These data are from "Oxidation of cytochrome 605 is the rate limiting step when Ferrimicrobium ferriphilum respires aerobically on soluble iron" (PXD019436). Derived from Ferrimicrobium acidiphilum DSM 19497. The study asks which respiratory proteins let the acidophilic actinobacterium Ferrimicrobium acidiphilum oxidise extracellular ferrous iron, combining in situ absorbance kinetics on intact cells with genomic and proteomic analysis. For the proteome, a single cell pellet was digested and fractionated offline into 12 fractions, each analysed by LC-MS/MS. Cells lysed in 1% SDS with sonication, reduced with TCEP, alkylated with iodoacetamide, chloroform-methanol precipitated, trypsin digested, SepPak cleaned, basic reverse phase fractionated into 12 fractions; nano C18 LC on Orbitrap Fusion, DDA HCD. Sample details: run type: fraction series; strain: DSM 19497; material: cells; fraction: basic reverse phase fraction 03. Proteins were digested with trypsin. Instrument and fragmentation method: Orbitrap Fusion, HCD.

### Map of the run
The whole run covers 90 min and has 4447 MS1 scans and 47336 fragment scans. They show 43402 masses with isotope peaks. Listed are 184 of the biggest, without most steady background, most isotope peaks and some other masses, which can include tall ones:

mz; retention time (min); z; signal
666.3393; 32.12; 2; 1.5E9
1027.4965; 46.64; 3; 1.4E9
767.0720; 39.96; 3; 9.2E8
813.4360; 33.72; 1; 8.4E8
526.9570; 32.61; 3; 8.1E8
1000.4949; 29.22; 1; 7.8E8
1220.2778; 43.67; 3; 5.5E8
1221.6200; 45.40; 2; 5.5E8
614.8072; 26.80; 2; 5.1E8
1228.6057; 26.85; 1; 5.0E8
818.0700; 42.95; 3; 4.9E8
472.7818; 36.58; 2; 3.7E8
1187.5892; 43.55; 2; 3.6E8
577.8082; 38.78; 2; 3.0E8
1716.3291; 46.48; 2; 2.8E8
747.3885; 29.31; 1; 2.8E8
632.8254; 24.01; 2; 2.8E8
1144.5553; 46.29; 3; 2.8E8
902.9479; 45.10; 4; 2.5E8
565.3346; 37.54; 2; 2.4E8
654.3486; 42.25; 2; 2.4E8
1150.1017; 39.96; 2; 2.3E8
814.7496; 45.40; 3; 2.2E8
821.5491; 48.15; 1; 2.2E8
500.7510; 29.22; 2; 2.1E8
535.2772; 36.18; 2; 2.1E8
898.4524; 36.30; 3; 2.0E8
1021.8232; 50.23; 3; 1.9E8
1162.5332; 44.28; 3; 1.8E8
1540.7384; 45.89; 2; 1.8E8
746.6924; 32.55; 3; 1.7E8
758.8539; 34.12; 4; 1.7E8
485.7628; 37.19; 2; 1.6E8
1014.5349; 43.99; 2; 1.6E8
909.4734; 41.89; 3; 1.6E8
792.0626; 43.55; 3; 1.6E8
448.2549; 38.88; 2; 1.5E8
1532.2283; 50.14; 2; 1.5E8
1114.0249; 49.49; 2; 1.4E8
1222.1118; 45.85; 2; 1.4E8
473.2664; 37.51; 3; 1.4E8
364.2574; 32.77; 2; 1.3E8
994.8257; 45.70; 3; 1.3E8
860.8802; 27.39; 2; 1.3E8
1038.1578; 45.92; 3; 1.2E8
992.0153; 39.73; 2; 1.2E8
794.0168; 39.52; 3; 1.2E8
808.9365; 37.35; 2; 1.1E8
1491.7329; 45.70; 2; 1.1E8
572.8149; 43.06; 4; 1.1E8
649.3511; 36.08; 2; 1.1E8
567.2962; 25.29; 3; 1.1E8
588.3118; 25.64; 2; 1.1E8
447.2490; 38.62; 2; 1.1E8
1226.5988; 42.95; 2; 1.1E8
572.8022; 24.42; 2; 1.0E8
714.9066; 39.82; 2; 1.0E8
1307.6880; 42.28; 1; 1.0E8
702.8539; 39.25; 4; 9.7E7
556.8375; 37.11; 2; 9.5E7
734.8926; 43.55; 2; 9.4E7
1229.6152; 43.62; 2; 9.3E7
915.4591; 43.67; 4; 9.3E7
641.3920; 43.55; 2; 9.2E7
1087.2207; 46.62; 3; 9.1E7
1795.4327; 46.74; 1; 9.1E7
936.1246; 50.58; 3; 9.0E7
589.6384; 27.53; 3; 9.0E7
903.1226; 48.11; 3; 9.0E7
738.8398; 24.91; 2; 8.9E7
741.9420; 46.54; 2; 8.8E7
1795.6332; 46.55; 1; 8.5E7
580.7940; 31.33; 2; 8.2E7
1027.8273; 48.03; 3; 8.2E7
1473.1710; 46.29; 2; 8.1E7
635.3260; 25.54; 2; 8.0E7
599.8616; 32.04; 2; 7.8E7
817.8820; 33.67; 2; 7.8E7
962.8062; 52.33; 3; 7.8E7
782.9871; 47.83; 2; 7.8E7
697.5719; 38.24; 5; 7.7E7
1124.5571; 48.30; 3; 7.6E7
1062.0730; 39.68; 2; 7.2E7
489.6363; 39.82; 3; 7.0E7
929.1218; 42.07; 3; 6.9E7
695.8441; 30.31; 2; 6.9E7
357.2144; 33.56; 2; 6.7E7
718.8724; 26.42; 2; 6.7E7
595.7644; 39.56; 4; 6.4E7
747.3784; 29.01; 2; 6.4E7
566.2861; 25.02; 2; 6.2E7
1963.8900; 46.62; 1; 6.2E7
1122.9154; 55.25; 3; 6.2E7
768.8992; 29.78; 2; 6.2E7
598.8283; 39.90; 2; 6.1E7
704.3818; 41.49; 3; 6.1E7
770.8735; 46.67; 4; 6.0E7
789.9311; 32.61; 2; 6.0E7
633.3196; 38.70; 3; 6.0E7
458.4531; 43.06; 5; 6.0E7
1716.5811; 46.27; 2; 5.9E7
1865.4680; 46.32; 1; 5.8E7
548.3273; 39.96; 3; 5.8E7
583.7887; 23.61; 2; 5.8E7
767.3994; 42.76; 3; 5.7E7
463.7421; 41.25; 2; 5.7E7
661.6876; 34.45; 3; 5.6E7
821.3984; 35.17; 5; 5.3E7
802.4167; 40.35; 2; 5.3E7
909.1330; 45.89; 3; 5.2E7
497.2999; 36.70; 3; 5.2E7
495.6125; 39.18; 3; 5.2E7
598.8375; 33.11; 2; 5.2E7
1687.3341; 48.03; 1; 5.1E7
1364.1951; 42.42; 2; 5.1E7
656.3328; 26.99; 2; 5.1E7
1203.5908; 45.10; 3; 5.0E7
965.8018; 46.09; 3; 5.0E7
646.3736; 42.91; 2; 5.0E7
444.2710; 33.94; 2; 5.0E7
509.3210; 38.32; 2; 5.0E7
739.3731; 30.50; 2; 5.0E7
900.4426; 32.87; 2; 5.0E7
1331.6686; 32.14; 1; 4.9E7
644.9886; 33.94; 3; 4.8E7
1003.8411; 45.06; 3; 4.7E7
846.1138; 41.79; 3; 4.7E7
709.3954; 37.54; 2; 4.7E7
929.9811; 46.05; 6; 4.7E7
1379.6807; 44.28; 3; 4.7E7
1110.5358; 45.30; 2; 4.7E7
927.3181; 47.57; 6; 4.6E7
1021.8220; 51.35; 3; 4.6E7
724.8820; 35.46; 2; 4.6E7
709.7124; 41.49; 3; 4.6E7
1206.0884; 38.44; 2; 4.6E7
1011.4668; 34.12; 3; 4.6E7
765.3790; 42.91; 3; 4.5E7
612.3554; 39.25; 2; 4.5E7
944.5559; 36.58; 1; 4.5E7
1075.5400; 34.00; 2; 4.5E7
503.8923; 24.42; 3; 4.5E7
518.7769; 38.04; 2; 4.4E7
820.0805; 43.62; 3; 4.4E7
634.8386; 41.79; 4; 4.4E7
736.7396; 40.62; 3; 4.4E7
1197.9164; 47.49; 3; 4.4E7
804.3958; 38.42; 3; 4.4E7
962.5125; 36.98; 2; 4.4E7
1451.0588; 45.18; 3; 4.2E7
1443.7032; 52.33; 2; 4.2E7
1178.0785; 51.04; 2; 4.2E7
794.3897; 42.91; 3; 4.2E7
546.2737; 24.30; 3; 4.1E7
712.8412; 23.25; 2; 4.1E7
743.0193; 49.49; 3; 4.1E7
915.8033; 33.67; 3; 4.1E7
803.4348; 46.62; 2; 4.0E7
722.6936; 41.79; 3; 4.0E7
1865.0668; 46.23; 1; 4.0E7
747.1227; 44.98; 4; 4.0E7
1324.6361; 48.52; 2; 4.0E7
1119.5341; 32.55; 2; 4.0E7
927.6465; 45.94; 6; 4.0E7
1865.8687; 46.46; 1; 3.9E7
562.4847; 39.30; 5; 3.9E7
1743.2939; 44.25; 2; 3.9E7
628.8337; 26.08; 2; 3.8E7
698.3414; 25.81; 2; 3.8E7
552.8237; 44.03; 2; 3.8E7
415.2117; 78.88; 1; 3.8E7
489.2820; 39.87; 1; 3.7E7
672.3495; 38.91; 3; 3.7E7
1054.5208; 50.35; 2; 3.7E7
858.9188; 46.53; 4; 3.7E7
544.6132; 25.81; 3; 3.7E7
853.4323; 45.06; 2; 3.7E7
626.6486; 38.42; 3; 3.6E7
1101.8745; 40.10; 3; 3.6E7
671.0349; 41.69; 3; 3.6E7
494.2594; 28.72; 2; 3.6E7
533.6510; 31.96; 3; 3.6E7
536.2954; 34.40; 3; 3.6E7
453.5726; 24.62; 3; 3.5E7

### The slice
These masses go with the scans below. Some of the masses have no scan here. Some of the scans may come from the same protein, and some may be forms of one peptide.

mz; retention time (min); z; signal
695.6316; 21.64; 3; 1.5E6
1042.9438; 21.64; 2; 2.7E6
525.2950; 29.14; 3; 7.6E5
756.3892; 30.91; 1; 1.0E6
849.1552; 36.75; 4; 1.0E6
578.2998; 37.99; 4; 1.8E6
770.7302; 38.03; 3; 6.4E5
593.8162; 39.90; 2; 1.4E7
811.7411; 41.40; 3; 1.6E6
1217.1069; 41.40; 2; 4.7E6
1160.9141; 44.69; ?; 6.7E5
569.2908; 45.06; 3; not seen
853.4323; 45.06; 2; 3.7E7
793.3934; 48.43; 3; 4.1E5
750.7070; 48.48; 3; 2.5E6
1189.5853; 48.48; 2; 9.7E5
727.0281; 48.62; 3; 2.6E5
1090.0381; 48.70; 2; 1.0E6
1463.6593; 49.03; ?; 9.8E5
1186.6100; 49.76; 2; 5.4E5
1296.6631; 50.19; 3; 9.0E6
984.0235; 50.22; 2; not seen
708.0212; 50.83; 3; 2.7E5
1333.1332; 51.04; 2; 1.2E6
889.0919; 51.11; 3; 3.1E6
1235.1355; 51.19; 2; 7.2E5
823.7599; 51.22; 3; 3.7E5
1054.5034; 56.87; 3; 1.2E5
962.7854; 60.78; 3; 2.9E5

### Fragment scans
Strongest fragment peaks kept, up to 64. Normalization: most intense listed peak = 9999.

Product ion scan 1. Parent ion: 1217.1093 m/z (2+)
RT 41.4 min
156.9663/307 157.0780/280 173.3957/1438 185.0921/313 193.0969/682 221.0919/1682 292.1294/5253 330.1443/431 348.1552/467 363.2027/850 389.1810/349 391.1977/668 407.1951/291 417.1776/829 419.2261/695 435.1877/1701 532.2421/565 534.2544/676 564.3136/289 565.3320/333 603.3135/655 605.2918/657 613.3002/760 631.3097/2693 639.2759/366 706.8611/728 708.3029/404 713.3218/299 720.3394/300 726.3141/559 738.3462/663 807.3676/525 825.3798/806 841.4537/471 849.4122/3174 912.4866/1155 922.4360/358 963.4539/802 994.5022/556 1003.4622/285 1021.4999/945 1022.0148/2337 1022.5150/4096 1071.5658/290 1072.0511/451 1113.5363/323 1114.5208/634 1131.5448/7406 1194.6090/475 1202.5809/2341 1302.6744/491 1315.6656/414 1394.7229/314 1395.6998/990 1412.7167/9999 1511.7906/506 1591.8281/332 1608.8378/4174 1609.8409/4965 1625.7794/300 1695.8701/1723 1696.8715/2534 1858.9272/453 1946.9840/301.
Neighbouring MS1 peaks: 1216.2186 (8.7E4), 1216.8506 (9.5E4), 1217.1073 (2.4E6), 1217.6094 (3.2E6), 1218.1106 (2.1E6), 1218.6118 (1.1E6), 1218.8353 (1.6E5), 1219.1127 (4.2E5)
Putative IDs: {"GYAVPSYSPVPLAPANPFADANSK": 0.99}
Source protein: Periplasmic oligopeptide-binding protein (oppA, A0A0D8FXN5)
Ions assigned: 185.0921 (internal PS); 193.0969 (a2); 221.0919 (b2); 292.1294 (b3); 330.1443 (internal PSY-H2O); 348.1552 (internal PSY); 363.2027 (a4); 391.1977 (b4); 419.2261 (y4); 435.1877 (internal PSYS); 532.2421 (internal PSYSP); 534.2544 (y5); 564.3136 (internal PLAPAN); 605.2918 (y6); 631.3097 (internal PSYSPV); 706.8611 (y14++); 720.3394 (b7-H2O); 738.3462 (b7); 807.3676 (b8-H2O); 825.3798 (b8); 849.4122 (y8); 922.4360 (b9); 963.4539 (y9); 1021.4999 (b10); 1022.0148 (y20++); 1022.5150 (y20++ 13C); 1113.5363 (y11-H2O); 1114.5208 (y11-NH3); 1131.5448 (y11); 1202.5809 (y12); 1302.6744 (b13); 1315.6656 (y13); 1395.6998 (y14-NH3); 1412.7167 (y14); 1511.7906 (y15); 1608.8378 (y16); 1609.8409 (y16 13C); 1695.8701 (y17); 1696.8715 (y17 13C); 1858.9272 (y18)

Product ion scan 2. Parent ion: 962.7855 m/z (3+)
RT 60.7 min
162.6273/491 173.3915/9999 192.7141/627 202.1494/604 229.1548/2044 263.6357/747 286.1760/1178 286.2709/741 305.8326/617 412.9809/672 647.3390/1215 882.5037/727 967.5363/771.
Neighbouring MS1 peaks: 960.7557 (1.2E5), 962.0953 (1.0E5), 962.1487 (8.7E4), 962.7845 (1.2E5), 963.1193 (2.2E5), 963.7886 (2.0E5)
Putative IDs: {"VNPWIDLGFDYWVENYNNPTYGPL": 0.60}
Source protein: Periplasmic oligopeptide-binding protein (oppA, A0A0D8FXN5), if the peptide is right
Ions assigned: 229.1548 (y2); 286.1760 (y3); 647.3390 (y6)

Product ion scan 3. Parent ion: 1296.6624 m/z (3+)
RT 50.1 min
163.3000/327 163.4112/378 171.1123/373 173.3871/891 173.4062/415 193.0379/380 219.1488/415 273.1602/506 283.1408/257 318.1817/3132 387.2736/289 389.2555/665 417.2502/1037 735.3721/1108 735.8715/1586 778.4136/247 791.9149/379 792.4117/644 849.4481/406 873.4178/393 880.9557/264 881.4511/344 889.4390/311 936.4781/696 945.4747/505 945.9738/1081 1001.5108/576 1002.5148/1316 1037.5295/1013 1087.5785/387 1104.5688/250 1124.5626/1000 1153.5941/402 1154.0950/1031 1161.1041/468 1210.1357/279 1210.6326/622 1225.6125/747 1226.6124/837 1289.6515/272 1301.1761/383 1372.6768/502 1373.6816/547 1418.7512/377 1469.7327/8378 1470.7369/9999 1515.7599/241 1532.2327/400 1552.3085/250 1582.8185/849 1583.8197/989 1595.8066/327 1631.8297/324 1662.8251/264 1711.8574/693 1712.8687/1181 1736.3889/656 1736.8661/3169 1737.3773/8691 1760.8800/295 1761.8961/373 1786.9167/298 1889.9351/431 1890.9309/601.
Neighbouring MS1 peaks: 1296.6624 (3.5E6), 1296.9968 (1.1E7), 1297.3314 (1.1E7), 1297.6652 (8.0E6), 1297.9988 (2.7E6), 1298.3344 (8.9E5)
Putative IDs: {"AVFVPNASYSGPVKPSLSQ(deam)FVELPFTSTSAEFN(deam)VLR": 0.65, "AVFVPN(deam)ASYSGPVKPSLSQFVELPFTSTSAEFN(deam)VLR": 0.15}
The peaks do not settle the modification site.
Source protein: Periplasmic oligopeptide-binding protein (oppA, A0A0D8FXN5), if the peptide is right
Ions assigned under the best match: 171.1123 (b2); 283.1408 (internal PNA); 318.1817 (b3); 387.2736 (y3); 389.2555 (a4); 417.2502 (b4); 735.3721 (y13++); 735.8715 (y13++ 13C); 778.4136 (y6); 791.9149 (y14++); 792.4117 (b16-H2O++); 849.4481 (y7); 936.4781 (y8); 1037.5295 (y9); 1124.5626 (y10); 1153.5941 (b22++); 1154.0950 (b22++ 13C); 1210.1357 (b23++); 1210.6326 (b23++ 13C); 1225.6125 (y11); 1226.6124 (y11 13C); 1289.6515 (b13); 1372.6768 (y12); 1373.6816 (y12 13C); 1469.7327 (y13); 1470.7369 (y13 13C); 1582.8185 (y14); 1583.8197 (b16-H2O); 1711.8574 (y15); 1712.8687 (y15 13C); 1736.3889 (y32++)

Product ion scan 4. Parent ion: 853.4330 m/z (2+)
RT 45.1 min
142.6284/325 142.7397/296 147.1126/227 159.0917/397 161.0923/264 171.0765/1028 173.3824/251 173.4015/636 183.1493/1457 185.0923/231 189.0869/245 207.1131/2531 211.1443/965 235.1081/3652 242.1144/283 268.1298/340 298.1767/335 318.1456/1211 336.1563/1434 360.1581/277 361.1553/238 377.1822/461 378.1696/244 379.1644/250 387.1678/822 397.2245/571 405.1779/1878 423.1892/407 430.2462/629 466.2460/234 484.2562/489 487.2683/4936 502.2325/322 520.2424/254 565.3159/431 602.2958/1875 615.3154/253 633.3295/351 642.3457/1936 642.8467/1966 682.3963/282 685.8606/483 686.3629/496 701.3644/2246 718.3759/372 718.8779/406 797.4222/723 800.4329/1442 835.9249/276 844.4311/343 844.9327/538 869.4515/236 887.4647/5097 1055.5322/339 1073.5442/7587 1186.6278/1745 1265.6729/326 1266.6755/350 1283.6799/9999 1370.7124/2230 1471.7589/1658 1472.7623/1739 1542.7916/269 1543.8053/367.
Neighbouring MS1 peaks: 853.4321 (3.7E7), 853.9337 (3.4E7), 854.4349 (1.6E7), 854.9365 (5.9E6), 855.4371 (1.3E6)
Putative IDs: {"YATSPIWSVVDGPWK": 0.99}
Source protein: Periplasmic oligopeptide-binding protein (oppA, A0A0D8FXN5)
Ions assigned: 147.1126 (y1); 159.0917 (Imm-W); 161.0923 (internal TS-CO); 171.0765 (internal TS-H2O); 183.1493 (internal PI-CO); 185.0923 (internal SP); 189.0869 (internal TS); 207.1131 (a2); 211.1443 (internal PI); 235.1081 (b2); 298.1767 (internal SPI); 318.1456 (b3-H2O); 336.1563 (b3); 397.2245 (internal PIW); 405.1779 (b4-H2O); 423.1892 (b4); 430.2462 (y3); 484.2562 (internal SPIW); 487.2683 (y4); 502.2325 (b5-H2O); 520.2424 (b5); 602.2958 (y5); 615.3154 (b6-H2O); 633.3295 (b6); 642.3457 (y11++); 642.8467 (y11++ 13C); 682.3963 (internal PIWSVV); 685.8606 (y12++); 686.3629 (y12++ 13C); 701.3644 (y6); 800.4329 (y7); 844.4311 (precursor-H2O++); 844.9327 (precursor-H2O++ 13C); 869.4515 (y8-H2O); 887.4647 (y8); 1055.5322 (y9-H2O); 1073.5442 (y9); 1186.6278 (y10); 1265.6729 (y11-H2O); 1266.6755 (y11-H2O 13C); 1283.6799 (y11); 1370.7124 (y12); 1471.7589 (y13); 1472.7623 (y13 13C); 1542.7916 (y14); 1543.8053 (y14 13C)

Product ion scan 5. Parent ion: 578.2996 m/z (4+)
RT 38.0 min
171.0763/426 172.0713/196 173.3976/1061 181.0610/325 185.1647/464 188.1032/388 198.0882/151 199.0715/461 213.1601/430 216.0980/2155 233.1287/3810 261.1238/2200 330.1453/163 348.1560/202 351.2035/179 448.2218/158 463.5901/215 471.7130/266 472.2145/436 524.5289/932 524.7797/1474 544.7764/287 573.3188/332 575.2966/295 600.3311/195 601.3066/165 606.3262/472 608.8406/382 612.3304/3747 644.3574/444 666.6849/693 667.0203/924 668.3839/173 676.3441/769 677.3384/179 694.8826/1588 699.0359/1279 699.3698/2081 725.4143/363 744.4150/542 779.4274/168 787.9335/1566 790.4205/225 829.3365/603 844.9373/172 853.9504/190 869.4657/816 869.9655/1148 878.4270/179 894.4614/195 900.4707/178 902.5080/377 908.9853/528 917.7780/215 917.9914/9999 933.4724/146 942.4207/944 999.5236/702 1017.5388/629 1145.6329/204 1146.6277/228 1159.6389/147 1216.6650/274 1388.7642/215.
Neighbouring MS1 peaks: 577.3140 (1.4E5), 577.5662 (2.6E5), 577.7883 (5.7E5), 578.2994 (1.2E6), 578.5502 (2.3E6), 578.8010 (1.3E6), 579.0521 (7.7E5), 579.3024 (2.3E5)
Putative IDs: {"TNPYPYSVTAAKN(deam)LLTSHGFK": 0.98}
Source protein: Periplasmic oligopeptide-binding protein (oppA, A0A0D8FXN5)
Ions assigned: 188.1032 (a2); 198.0882 (b2-H2O); 199.0715 (b2-NH3); 216.0980 (b2); 233.1287 (internal PY-CO); 261.1238 (internal PY); 330.1453 (internal PYS-H2O); 348.1560 (internal PYS); 351.2035 (y3); 463.5901 (y13+++); 524.5289 (y19++++); 524.7797 (y19++++ 13C); 573.3188 (y10++); 575.2966 (y5); 600.3311 (y11-NH3++); 608.8406 (y11++); 612.3304 (y17+++); 644.3574 (y12++); 666.6849 (y18+++); 667.0203 (y18+++ 13C); 676.3441 (y6); 694.8826 (y13++); 699.0359 (y19+++); 699.3698 (y19+++ 13C); 744.4150 (y14++); 779.4274 (y15-NH3++); 787.9335 (y15++); 869.4657 (y16++); 869.9655 (y16++ 13C); 902.5080 (y8); 908.9853 (y17-H2O++); 917.9914 (y17++); 999.5236 (y18++); 1017.5388 (y9); 1145.6329 (y10); 1146.6277 (y10 13C); 1216.6650 (y11); 1388.7642 (y13)

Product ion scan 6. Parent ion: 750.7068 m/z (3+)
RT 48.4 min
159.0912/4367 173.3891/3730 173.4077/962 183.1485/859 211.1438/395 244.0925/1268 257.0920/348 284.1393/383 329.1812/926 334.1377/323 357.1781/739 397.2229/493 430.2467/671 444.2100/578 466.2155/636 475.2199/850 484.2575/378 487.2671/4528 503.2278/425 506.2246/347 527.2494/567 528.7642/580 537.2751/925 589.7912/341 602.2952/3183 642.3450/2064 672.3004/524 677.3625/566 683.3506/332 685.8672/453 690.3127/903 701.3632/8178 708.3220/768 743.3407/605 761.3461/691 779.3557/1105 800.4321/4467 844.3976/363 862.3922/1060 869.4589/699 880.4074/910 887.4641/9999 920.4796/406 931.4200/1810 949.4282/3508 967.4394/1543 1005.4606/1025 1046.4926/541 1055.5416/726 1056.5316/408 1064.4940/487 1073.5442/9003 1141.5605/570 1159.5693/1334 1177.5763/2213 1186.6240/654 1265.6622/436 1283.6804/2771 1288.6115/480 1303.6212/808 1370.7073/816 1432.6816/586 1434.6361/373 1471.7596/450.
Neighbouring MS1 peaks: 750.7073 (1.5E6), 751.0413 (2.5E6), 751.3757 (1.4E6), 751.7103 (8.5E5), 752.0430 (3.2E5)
Against scan 4, this peptide measures about 544.25 Da heavier. The peaks in common include that scan's y8, y9, y10, y11, y11++, y12, y12++ and y13. Shifted by that mass: scan 4's b2 to 779.3557 (b8 here), b3 to 880.4074 (b9 here), b4 to 967.4394 (b10 here), b5 to 1064.4940 (b11 here), b6 to 1177.5763 (b12 here).
Putative IDs: {"AGDLSTYATSPIWSVVDGPWK": 0.99}
Source protein: Periplasmic oligopeptide-binding protein (oppA, A0A0D8FXN5)
Ions assigned: 159.0912 (Imm-W); 183.1485 (internal PI-CO); 211.1438 (internal PI); 244.0925 (b3); 284.1393 (internal PW); 329.1812 (a4); 357.1781 (b4); 397.2229 (internal PIW); 430.2467 (y3); 444.2100 (b5); 484.2575 (internal SPIW); 487.2671 (y4); 527.2494 (b6-H2O); 528.7642 (y9-NH3++); 537.2751 (y9++); 602.2952 (y5); 642.3450 (y11++); 683.3506 (y6-H2O); 685.8672 (y12++); 690.3127 (b7-H2O); 701.3632 (y6); 708.3220 (b7); 761.3461 (b8-H2O); 779.3557 (b8); 800.4321 (y7); 862.3922 (b9-H2O); 869.4589 (y8-H2O); 880.4074 (b9); 887.4641 (y8); 949.4282 (b10-H2O); 967.4394 (b10); 1055.5416 (y9-H2O); 1064.4940 (b11); 1073.5442 (y9); 1159.5693 (b12-H2O); 1177.5763 (b12); 1186.6240 (y10); 1265.6622 (y11-H2O); 1283.6804 (y11); 1370.7073 (y12); 1432.6816 (b14-H2O); 1471.7596 (y13)

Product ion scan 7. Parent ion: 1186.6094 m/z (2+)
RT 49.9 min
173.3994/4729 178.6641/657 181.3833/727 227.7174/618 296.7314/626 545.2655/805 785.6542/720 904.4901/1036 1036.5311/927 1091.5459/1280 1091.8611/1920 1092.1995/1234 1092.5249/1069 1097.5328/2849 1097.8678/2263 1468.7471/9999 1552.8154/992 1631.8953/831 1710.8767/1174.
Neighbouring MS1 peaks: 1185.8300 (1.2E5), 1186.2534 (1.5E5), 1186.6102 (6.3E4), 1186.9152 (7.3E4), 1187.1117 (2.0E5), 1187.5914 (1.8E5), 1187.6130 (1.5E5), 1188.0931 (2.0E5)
Putative IDs: {"SLSQFVELPFTSTSAEFNVLR": 0.60}
Source protein: Periplasmic oligopeptide-binding protein (oppA, A0A0D8FXN5), if the peptide is right
Ions assigned: 545.2655 (b5-H2O); 904.4901 (b8); 1036.5311 (y9); 1468.7471 (y13); 1710.8767 (y15)

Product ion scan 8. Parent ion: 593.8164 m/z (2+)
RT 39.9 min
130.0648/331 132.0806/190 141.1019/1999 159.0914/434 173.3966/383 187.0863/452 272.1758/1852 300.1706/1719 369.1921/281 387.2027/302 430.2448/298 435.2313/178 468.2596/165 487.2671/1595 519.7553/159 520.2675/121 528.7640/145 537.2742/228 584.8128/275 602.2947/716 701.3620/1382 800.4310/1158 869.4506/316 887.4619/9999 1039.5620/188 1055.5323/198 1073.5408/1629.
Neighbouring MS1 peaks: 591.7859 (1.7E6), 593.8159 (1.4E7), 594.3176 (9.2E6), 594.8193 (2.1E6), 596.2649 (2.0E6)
Compared with scan 4, the neutral mass is about 519.23 Da lighter. Shared peaks include that scan's y3, y4, y5, y6, y7, y8 and y9.
Putative IDs: {"IWSVVDGPWK": 0.99}
Source protein: Periplasmic oligopeptide-binding protein (oppA, A0A0D8FXN5)
Ions assigned: 159.0914 (Imm-W); 272.1758 (a2); 300.1706 (b2); 369.1921 (b3-H2O); 387.2027 (b3); 430.2448 (y3); 435.2313 (y8-H2O++); 468.2596 (b4-H2O); 487.2671 (y4); 528.7640 (y9-NH3++); 537.2742 (y9++); 584.8128 (precursor-H2O++); 602.2947 (y5); 701.3620 (y6); 800.4310 (y7); 869.4506 (y8-H2O); 887.4619 (y8); 1055.5323 (y9-H2O); 1073.5408 (y9)

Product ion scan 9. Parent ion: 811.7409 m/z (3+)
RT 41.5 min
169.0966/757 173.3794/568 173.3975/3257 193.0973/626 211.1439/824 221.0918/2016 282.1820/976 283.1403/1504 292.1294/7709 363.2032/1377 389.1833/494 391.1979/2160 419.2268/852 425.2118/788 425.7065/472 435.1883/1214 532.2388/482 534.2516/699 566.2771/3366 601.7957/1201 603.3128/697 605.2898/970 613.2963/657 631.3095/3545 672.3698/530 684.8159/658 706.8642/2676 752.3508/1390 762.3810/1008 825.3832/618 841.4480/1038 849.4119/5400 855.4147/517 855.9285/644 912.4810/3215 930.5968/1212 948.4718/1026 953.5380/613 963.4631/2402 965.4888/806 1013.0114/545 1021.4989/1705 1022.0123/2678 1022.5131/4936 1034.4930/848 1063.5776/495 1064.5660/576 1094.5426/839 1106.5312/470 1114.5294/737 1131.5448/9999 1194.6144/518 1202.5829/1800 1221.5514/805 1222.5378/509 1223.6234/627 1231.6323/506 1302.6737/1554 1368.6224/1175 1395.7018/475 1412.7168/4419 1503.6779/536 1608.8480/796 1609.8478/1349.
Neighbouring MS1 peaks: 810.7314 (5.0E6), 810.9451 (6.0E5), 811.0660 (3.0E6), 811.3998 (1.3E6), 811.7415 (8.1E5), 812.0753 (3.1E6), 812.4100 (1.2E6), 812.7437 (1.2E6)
The same neutral mass as scan 1, at another charge and at about the same time. Recurring here: scan 1's y8, y9, y11, y12, y14, y14++, y16 and y20++.
Putative IDs: {"GYAVPSYSPVPLAPANPFADANSK": 0.99}
Source protein: Periplasmic oligopeptide-binding protein (oppA, A0A0D8FXN5)
Ions assigned: 169.0966 (internal AP); 193.0973 (a2); 211.1439 (internal PL); 221.0918 (b2); 282.1820 (internal PLA); 283.1403 (internal PAN); 292.1294 (b3); 363.2032 (a4); 391.1979 (b4); 419.2268 (y4); 425.2118 (y8++); 435.1883 (internal PSYS); 532.2388 (internal PSYSP); 534.2516 (y5); 566.2771 (y11++); 601.7957 (y12++); 605.2898 (y6); 631.3095 (internal PSYSPV); 706.8642 (y14++); 752.3508 (y7); 825.3832 (b8); 849.4119 (y8); 963.4631 (y9); 1013.0114 (y20-H2O++); 1021.4989 (b10); 1022.0123 (y20++); 1022.5131 (y20++ 13C); 1034.4930 (y10); 1114.5294 (y11-NH3); 1131.5448 (y11); 1202.5829 (y12); 1231.6323 (b12); 1302.6737 (b13); 1395.7018 (y14-NH3); 1412.7168 (y14); 1608.8480 (y16); 1609.8478 (y16 13C)

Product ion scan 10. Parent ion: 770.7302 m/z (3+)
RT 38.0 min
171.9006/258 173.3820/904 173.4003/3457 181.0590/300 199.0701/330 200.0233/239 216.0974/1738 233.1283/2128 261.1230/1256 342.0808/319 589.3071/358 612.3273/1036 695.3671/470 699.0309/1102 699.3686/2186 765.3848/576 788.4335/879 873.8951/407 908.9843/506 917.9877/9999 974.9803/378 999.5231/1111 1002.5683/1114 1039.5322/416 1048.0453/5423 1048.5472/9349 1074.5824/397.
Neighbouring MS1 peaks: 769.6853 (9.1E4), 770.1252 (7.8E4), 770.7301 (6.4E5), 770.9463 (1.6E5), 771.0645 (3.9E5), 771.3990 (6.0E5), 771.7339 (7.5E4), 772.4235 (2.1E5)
Putative IDs: {"TNPYPYSVTAAKN(deam)LLTSHGFK": 0.45}
Source protein: Periplasmic oligopeptide-binding protein (oppA, A0A0D8FXN5), if the peptide is right
Ions assigned: 199.0701 (b2-NH3); 216.0974 (b2); 233.1283 (internal PY-CO); 261.1230 (internal PY); 699.0309 (y19+++); 699.3686 (y19+++ 13C); 908.9843 (y17-H2O++); 917.9877 (y17++); 999.5231 (y18++); 1039.5322 (y19-NH3++); 1048.0453 (y19++); 1048.5472 (y19++ 13C)

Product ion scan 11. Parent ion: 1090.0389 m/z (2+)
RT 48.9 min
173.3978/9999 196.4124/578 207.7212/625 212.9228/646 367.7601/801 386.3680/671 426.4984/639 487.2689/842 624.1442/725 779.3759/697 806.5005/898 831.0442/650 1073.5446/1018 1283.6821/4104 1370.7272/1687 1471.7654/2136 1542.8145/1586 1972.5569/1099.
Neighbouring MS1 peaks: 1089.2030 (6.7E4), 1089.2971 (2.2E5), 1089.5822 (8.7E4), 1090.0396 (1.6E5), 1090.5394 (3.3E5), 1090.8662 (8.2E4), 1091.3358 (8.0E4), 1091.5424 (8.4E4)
Against scan 6, the neutral mass is about 71.04 Da lighter. Shared peaks include scan 6's y4, y9, y11, y12 and y13.
Putative IDs: {"GDLSTYATSPIWSVVDGPWK": 0.90}
Source protein: Periplasmic oligopeptide-binding protein (oppA, A0A0D8FXN5)
Ions assigned: 487.2689 (y4); 1073.5446 (y9); 1283.6821 (y11); 1370.7272 (y12); 1471.7654 (y13); 1542.8145 (y14)

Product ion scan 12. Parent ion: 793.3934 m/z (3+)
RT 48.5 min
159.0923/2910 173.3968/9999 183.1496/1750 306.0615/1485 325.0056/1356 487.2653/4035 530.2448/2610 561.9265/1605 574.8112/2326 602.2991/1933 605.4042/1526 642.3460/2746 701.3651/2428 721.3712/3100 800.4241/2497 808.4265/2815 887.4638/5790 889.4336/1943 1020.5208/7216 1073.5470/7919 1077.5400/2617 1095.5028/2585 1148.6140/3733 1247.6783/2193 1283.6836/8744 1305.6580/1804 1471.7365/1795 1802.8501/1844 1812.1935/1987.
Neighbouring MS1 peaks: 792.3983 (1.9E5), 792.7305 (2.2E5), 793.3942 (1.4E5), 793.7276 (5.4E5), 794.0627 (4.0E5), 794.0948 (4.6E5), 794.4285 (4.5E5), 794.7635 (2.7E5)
Compared with scan 6, this peptide measures about 128.06 Da heavier. Shared peaks include scan 6's y4, y5, y6, y7, y8, y9, y11 and y11++. Moved by the same mass: that scan's b10 to 1095.5028 (b11 here), b12 to 1305.6580 (b13 here).
Putative IDs: {"QAGDLSTYATSPIWSVVDGPWK": 0.90}
Source protein: Periplasmic oligopeptide-binding protein (oppA, A0A0D8FXN5)
Ions assigned: 159.0923 (Imm-W); 487.2653 (y4); 602.2991 (y5); 642.3460 (y11++); 701.3651 (y6); 800.4241 (y7); 887.4638 (y8); 1073.5470 (y9); 1095.5028 (b11); 1283.6836 (y11); 1305.6580 (b13)

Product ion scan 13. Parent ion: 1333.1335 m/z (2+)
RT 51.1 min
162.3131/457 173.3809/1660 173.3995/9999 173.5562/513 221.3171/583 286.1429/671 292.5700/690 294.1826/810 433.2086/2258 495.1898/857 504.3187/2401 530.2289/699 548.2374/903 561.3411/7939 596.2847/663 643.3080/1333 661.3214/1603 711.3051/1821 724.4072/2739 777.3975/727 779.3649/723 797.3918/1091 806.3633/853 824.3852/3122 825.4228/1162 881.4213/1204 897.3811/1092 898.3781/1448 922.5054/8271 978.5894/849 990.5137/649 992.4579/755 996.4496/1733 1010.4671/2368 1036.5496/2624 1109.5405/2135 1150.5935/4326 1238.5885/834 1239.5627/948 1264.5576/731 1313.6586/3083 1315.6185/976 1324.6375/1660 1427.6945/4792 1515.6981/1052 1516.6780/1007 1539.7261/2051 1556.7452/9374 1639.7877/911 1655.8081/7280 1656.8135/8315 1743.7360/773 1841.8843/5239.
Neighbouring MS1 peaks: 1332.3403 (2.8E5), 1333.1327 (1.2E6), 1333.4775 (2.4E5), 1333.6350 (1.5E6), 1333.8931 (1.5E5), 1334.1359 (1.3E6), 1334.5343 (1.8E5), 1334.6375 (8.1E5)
Putative IDs: {"IDLGFDYWVENYNNPTYGPLFK": 0.99}
Source protein: Periplasmic oligopeptide-binding protein (oppA, A0A0D8FXN5)
Ions assigned: 286.1429 (internal DLG); 294.1826 (y2); 433.2086 (internal DLGF); 504.3187 (y4); 561.3411 (y5); 643.3080 (b6-H2O); 661.3214 (b6); 724.4072 (y6); 824.3852 (b7); 922.5054 (y8); 992.4579 (b8-H2O); 1010.4671 (b8); 1036.5496 (y9); 1109.5405 (b9); 1150.5935 (y10); 1238.5885 (b10); 1313.6586 (y11); 1324.6375 (precursor-NH3++); 1427.6945 (y12); 1515.6981 (b12); 1539.7261 (y13-NH3); 1556.7452 (y13); 1655.8081 (y14); 1656.8135 (y14 13C); 1841.8843 (y15)

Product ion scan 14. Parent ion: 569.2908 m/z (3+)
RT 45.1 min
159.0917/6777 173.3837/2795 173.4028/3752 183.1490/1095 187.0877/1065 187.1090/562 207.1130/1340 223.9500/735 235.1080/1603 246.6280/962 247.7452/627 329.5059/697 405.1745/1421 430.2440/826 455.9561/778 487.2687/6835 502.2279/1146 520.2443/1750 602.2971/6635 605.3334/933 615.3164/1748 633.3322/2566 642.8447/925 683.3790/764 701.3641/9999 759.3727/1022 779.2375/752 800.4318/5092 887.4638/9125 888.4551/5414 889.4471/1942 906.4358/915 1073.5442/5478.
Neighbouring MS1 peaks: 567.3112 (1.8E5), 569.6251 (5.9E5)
Same neutral mass as scan 4, in a different charge state and at about the same time. Recurring here: that scan's b6, y3, y4, y5, y6, y7, y8 and y9.
Putative IDs: {"YATSPIWSVVDGPWK": 0.99}
Source protein: Periplasmic oligopeptide-binding protein (oppA, A0A0D8FXN5)
Ions assigned: 159.0917 (Imm-W); 187.1090 (internal SV); 207.1130 (a2); 235.1080 (b2); 405.1745 (b4-H2O); 430.2440 (y3); 487.2687 (y4); 502.2279 (b5-H2O); 520.2443 (b5); 602.2971 (y5); 605.3334 (a6); 615.3164 (b6-H2O); 633.3322 (b6); 701.3641 (y6); 800.4318 (y7); 887.4638 (y8); 906.4358 (b8); 1073.5442 (y9)

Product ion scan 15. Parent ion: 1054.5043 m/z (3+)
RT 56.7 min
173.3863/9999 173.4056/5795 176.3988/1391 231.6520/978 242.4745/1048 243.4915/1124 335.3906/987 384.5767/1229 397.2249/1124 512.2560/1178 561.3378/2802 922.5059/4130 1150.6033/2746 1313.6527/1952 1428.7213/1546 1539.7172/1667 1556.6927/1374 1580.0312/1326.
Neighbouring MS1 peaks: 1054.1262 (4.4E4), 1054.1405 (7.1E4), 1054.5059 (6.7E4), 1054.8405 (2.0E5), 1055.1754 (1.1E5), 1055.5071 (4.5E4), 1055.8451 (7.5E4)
Against scan 13, the neutral mass is about 496.24 Da heavier. Recurring here: scan 13's y5, y8, y10 and y11.
Putative IDs: {"VNPWIDLGFDYWVENYNNPTYGPLFK": 0.60}
Source protein: Periplasmic oligopeptide-binding protein (oppA, A0A0D8FXN5), if the peptide is right
Ions assigned: 397.2249 (internal PWI); 561.3378 (y5); 922.5059 (y8); 1150.6033 (y10); 1313.6527 (y11); 1539.7172 (y13-NH3)

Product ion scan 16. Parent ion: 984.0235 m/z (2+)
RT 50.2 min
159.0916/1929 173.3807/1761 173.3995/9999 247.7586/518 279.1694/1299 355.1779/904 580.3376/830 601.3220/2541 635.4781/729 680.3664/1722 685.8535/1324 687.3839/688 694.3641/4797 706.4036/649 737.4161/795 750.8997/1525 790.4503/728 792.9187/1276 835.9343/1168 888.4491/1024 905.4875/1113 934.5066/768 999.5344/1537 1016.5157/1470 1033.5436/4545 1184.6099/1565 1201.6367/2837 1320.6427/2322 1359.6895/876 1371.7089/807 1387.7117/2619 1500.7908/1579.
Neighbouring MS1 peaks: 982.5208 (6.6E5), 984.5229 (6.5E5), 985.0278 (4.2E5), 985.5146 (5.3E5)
Putative IDs: {"QALQHLVDQPAWITSFL": 0.90}
Source protein: Periplasmic oligopeptide-binding protein (oppA, A0A0D8FXN5)
Ions assigned: 159.0916 (Imm-W); 279.1694 (y2); 355.1779 (internal PAW); 580.3376 (y5); 601.3220 (b11++); 685.8535 (b12-NH3++); 694.3641 (b12++); 750.8997 (b13++); 790.4503 (b7); 792.9187 (b14-NH3++); 835.9343 (b15-H2O++); 888.4491 (b8-NH3); 905.4875 (b8); 934.5066 (y8); 1016.5157 (b9-NH3); 1033.5436 (b9); 1184.6099 (b11-NH3); 1201.6367 (b11); 1371.7089 (y12-H2O); 1387.7117 (b12); 1500.7908 (b13)

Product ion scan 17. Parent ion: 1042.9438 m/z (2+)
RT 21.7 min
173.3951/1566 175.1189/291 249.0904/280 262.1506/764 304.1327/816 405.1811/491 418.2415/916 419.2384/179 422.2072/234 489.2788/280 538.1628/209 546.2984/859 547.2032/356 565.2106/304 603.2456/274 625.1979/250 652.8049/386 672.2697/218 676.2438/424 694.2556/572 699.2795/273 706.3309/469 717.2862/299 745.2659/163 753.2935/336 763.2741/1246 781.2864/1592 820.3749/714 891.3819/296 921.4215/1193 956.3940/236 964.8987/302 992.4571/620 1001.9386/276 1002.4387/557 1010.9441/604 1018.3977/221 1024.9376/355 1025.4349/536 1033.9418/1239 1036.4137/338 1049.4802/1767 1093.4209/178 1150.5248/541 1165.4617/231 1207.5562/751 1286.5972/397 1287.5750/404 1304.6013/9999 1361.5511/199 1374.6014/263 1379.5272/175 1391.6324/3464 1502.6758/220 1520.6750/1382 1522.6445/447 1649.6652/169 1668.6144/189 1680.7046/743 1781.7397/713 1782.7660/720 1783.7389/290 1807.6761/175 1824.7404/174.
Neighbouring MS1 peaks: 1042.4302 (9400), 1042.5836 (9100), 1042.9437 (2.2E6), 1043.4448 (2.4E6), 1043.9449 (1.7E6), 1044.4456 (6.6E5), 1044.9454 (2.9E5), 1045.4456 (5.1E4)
Putative IDs: {"GVM(ox)TC(cam)ESPGTGATNC(cam)GAGVSR": 0.99}
Source protein: Periplasmic oligopeptide-binding protein (oppA, A0A0D8FXN5)
Ions assigned: 175.1189 (y1); 249.0904 (internal M(ox)T); 262.1506 (y2); 304.1327 (b3); 405.1811 (b4); 418.2415 (y4); 489.2788 (y5); 538.1628 (internal M(ox)TC(cam)E); 546.2984 (y6); 547.2032 (b5-H2O); 565.2106 (b5); 652.8049 (y14++); 676.2438 (b6-H2O); 694.2556 (b6); 706.3309 (y7); 717.2862 (b7-CH4SO); 753.2935 (a7); 763.2741 (b7-H2O); 781.2864 (b7); 820.3749 (y8); 891.3819 (y18++); 921.4215 (y9); 956.3940 (y19-NH3++); 964.8987 (y19++); 992.4571 (y10); 1010.9441 (precursor-CH4SO++); 1018.3977 (b10-H2O); 1033.9418 (precursor-H2O++); 1036.4137 (b10); 1049.4802 (y11); 1093.4209 (b11); 1150.5248 (y12); 1207.5562 (y13); 1286.5972 (y14-H2O); 1287.5750 (y14-NH3); 1304.6013 (y14); 1361.5511 (b14-H2O); 1374.6014 (y15-NH3); 1391.6324 (y15); 1502.6758 (y16-H2O); 1520.6750 (y16); 1680.7046 (y17); 1781.7397 (y18)

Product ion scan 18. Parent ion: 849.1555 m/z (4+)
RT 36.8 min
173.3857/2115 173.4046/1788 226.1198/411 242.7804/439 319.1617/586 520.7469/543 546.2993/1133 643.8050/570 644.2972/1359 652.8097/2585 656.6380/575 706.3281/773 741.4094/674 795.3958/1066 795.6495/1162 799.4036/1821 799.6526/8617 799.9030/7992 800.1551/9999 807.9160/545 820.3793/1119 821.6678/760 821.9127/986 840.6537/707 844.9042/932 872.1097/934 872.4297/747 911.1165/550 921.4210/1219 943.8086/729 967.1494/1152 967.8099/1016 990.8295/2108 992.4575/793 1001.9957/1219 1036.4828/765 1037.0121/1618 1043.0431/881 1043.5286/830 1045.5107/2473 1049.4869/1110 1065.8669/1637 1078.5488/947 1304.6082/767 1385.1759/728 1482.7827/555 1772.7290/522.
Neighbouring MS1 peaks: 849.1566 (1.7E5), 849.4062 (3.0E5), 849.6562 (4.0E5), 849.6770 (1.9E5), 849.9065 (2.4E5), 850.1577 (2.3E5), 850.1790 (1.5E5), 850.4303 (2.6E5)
Relative to scan 17, this peptide measures about 1308.72 Da heavier. The peaks in common include that scan's y6, y7, y8, y9, y10, y11, y14 and y14++.
Putative IDs: {"NLLTSHGFKLVN(deam)GVMTC(cam)ESPGTGATNC(cam)GAGVSR": 0.75, "N(deam)LLTSHGFKLVNGVMTC(cam)ESPGTGATNC(cam)GAGVSR": 0.10}
The peaks do not settle the modification site.
Source protein: Periplasmic oligopeptide-binding protein (oppA, A0A0D8FXN5)
Ions assigned under the best match: 546.2993 (y6); 643.8050 (y14-H2O++); 644.2972 (y14-NH3++); 652.8097 (y14++); 706.3281 (y7); 741.4094 (b14++); 820.3793 (y8); 844.9042 (precursor-NH3++++); 921.4210 (y9); 992.4575 (y10); 1001.9957 (b18++); 1036.4828 (b19-H2O++); 1037.0121 (b19-NH3++); 1045.5107 (b19++); 1049.4869 (y11); 1304.6082 (y14)

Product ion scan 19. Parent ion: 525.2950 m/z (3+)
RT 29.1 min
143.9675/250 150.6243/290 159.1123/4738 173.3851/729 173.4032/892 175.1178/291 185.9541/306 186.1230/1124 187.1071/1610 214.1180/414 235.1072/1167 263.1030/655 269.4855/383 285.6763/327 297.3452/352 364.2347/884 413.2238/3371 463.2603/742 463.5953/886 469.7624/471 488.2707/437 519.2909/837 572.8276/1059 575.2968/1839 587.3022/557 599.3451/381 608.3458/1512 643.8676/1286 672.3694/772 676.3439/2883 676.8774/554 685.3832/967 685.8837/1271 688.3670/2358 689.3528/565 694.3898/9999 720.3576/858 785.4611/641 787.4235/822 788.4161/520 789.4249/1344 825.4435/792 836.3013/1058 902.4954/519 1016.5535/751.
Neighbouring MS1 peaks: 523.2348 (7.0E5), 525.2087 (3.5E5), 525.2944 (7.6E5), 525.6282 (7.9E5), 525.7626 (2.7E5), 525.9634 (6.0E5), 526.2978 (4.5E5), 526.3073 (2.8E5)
Putative IDs: {"SVTAAKNLLTSHGFK": 0.99}
Source protein: Periplasmic oligopeptide-binding protein (oppA, A0A0D8FXN5)
Ions assigned: 159.1123 (a2); 187.1071 (b2); 463.2603 (y13+++); 463.5953 (y13+++ 13C); 488.2707 (y4); 519.2909 (precursor-H2O+++); 572.8276 (y10++); 575.2968 (y5); 599.3451 (y11-H2O++); 608.3458 (y11++); 643.8676 (y12++); 672.3694 (b7); 676.3439 (y6); 685.3832 (y13-H2O++); 685.8837 (y13-NH3++); 694.3898 (y13++); 785.4611 (b8); 789.4249 (y7); 1016.5535 (y9)

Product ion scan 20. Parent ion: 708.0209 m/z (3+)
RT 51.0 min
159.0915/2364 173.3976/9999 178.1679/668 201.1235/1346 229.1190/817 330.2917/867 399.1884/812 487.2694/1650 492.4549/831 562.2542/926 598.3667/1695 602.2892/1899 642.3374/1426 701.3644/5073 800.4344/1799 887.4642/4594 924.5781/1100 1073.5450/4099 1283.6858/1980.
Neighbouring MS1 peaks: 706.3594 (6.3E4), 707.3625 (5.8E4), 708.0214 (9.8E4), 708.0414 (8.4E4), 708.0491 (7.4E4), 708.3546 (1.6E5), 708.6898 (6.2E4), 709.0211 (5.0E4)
Against scan 11, the neutral mass is about 57.02 Da lighter. The peaks in common include scan 11's y4, y9 and y11.
Putative IDs: {"DLSTYATSPIWSVVDGPWK": 0.90}
Source protein: Periplasmic oligopeptide-binding protein (oppA, A0A0D8FXN5)
Ions assigned: 159.0915 (Imm-W); 201.1235 (a2); 229.1190 (b2); 399.1884 (b4-H2O); 487.2694 (y4); 562.2542 (b5-H2O); 602.2892 (y5); 642.3374 (y11++); 701.3644 (y6); 800.4344 (y7); 887.4642 (y8); 1073.5450 (y9); 1283.6858 (y11)

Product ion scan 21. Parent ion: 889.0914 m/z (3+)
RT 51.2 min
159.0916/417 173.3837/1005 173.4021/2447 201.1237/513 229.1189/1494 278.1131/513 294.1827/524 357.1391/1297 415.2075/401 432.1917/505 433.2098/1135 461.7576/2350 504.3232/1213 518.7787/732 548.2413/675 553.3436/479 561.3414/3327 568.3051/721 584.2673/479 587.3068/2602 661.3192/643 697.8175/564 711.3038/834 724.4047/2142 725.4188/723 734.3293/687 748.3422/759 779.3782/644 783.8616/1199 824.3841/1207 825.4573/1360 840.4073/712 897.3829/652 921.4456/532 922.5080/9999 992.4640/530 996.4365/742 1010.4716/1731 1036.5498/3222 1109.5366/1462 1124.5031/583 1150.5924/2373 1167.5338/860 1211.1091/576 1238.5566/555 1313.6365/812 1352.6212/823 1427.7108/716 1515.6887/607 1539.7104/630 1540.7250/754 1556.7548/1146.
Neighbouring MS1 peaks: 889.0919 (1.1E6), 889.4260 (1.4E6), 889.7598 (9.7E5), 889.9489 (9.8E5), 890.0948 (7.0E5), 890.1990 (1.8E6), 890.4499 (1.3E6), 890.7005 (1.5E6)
Same neutral mass as scan 13, at another charge and at about the same time. Shared peaks include scan 13's y4, y5, y6, y8, y9, y10, y12 and y13.
Putative IDs: {"IDLGFDYWVENYNNPTYGPLFK": 0.99}
Source protein: Periplasmic oligopeptide-binding protein (oppA, A0A0D8FXN5)
Ions assigned: 159.0916 (Imm-W); 201.1237 (a2); 229.1189 (b2); 278.1131 (internal NY); 294.1827 (y2); 433.2098 (internal DLGF); 461.7576 (y8++); 504.3232 (y4); 518.7787 (y9++); 561.3414 (y5); 661.3192 (b6); 724.4047 (y6); 824.3841 (b7); 825.4573 (y7); 921.4456 (y15++); 922.5080 (y8); 992.4640 (b8-H2O); 1010.4716 (b8); 1036.5498 (y9); 1109.5366 (b9); 1150.5924 (y10); 1352.6212 (b11); 1427.7108 (y12); 1515.6887 (b12); 1539.7104 (y13-NH3); 1540.7250 (y13-NH3 13C); 1556.7548 (y13)

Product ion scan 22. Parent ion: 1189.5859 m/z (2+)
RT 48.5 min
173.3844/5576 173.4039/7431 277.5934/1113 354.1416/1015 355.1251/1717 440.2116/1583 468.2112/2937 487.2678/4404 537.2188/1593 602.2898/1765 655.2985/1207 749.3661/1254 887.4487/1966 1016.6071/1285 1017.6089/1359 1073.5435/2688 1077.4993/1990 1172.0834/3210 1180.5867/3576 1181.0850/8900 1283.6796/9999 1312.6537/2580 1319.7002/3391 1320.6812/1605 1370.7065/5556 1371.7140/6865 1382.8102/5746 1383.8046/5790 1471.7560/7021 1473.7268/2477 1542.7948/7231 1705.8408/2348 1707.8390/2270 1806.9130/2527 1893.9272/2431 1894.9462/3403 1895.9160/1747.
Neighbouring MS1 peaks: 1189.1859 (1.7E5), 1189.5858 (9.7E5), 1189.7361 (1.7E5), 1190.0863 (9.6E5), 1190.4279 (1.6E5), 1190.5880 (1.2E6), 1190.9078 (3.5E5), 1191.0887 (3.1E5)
Same neutral mass as scan 12, in a different charge state and at about the same time. Recurring here: scan 12's y4, y5, y8, y9 and y11.
Putative IDs: {"QAGDLSTYATSPIWSVVDGPWK": 0.99}
Source protein: Periplasmic oligopeptide-binding protein (oppA, A0A0D8FXN5)
Ions assigned: 354.1416 (b4-H2O); 355.1251 (b4-NH3); 468.2112 (b5-NH3); 487.2678 (y4); 602.2898 (y5); 655.2985 (b7-H2O); 887.4487 (y8); 1073.5435 (y9); 1077.4993 (b11-H2O); 1180.5867 (precursor-H2O++); 1181.0850 (precursor-NH3++); 1283.6796 (y11); 1370.7065 (y12); 1371.7140 (y12 13C); 1471.7560 (y13); 1473.7268 (b14-H2O); 1542.7948 (y14); 1705.8408 (y15); 1806.9130 (y16); 1893.9272 (y17); 1894.9462 (y17 13C)

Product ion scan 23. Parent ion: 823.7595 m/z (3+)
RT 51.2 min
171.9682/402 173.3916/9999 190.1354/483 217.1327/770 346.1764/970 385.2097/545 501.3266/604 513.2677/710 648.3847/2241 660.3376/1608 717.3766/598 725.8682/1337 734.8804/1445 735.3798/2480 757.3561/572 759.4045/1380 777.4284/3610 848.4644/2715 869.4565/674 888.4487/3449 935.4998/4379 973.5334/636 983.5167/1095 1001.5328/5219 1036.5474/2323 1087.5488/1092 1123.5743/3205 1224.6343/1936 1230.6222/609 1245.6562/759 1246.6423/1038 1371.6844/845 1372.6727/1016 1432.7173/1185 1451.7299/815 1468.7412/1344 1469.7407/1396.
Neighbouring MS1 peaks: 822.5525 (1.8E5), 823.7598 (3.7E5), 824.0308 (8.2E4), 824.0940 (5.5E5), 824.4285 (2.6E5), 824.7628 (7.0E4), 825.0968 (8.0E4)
Putative IDs: {"PSLSQFVELPFTSTSAEFNVLR": 0.99}
Source protein: Periplasmic oligopeptide-binding protein (oppA, A0A0D8FXN5)
Ions assigned: 346.1764 (internal PFT); 385.2097 (b4); 513.2677 (b5); 648.3847 (y5); 660.3376 (b6); 725.8682 (y13-H2O++); 734.8804 (y13++); 735.3798 (y13++ 13C); 759.4045 (b7); 777.4284 (y6); 848.4644 (y7); 888.4487 (b8); 935.4998 (y8); 973.5334 (a9); 983.5167 (b9-H2O); 1001.5328 (b9); 1036.5474 (y9); 1123.5743 (y10); 1224.6343 (y11); 1245.6562 (b11); 1371.6844 (y12); 1451.7299 (y13-NH3); 1468.7412 (y13); 1469.7407 (y13 13C)

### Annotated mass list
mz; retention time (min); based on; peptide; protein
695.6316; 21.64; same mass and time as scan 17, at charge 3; GVM(ox)TC(cam)ESPGTGATNC(cam)GAGVSR; oppA
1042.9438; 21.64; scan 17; GVM(ox)TC(cam)ESPGTGATNC(cam)GAGVSR; oppA
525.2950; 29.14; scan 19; SVTAAKNLLTSHGFK; oppA
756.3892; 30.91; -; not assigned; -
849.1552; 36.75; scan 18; NLLTSHGFKLVN(deam)GVMTC(cam)ESPGTGATNC(cam)GAGVSR (site uncertain); oppA
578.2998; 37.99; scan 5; TNPYPYSVTAAKN(deam)LLTSHGFK; oppA
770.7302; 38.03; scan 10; TNPYPYSVTAAKN(deam)LLTSHGFK (only a guess); oppA, if the peptide is right
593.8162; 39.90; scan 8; IWSVVDGPWK; oppA
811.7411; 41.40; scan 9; GYAVPSYSPVPLAPANPFADANSK; oppA
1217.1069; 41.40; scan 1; GYAVPSYSPVPLAPANPFADANSK; oppA
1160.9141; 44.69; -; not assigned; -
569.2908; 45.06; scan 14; YATSPIWSVVDGPWK; oppA
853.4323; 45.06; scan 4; YATSPIWSVVDGPWK; oppA
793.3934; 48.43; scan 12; QAGDLSTYATSPIWSVVDGPWK; oppA
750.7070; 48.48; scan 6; AGDLSTYATSPIWSVVDGPWK; oppA
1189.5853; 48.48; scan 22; QAGDLSTYATSPIWSVVDGPWK; oppA
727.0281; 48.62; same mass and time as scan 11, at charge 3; GDLSTYATSPIWSVVDGPWK; oppA
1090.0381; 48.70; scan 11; GDLSTYATSPIWSVVDGPWK; oppA
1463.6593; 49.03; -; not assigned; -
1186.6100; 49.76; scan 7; SLSQFVELPFTSTSAEFNVLR (uncertain); oppA, if the peptide is right
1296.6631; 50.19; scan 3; AVFVPNASYSGPVKPSLSQ(deam)FVELPFTSTSAEFN(deam)VLR (uncertain); oppA, if the peptide is right
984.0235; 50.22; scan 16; QALQHLVDQPAWITSFL; oppA
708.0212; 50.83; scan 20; DLSTYATSPIWSVVDGPWK; oppA
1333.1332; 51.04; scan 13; IDLGFDYWVENYNNPTYGPLFK; oppA
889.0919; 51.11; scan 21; IDLGFDYWVENYNNPTYGPLFK; oppA
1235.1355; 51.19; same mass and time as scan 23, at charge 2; PSLSQFVELPFTSTSAEFNVLR; oppA
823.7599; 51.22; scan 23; PSLSQFVELPFTSTSAEFNVLR; oppA
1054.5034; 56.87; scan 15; VNPWIDLGFDYWVENYNNPTYGPLFK (uncertain); oppA, if the peptide is right
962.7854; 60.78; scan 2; VNPWIDLGFDYWVENYNNPTYGPL (uncertain); oppA, if the peptide is right

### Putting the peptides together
- Scans 1, 4, 5, 6, 8, 9, 11, 12, 13, 14, 16, 17, 18, 19, 20, 21, 22 and 23: 14 peptides of Periplasmic oligopeptide-binding protein (oppA, A0A0D8FXN5). These scans cover residues 247-268, 292-313, 346-367, 373-389 and 391-459 of its 626 residues. Scans 2, 3, 7, 10 and 15 may belong here too.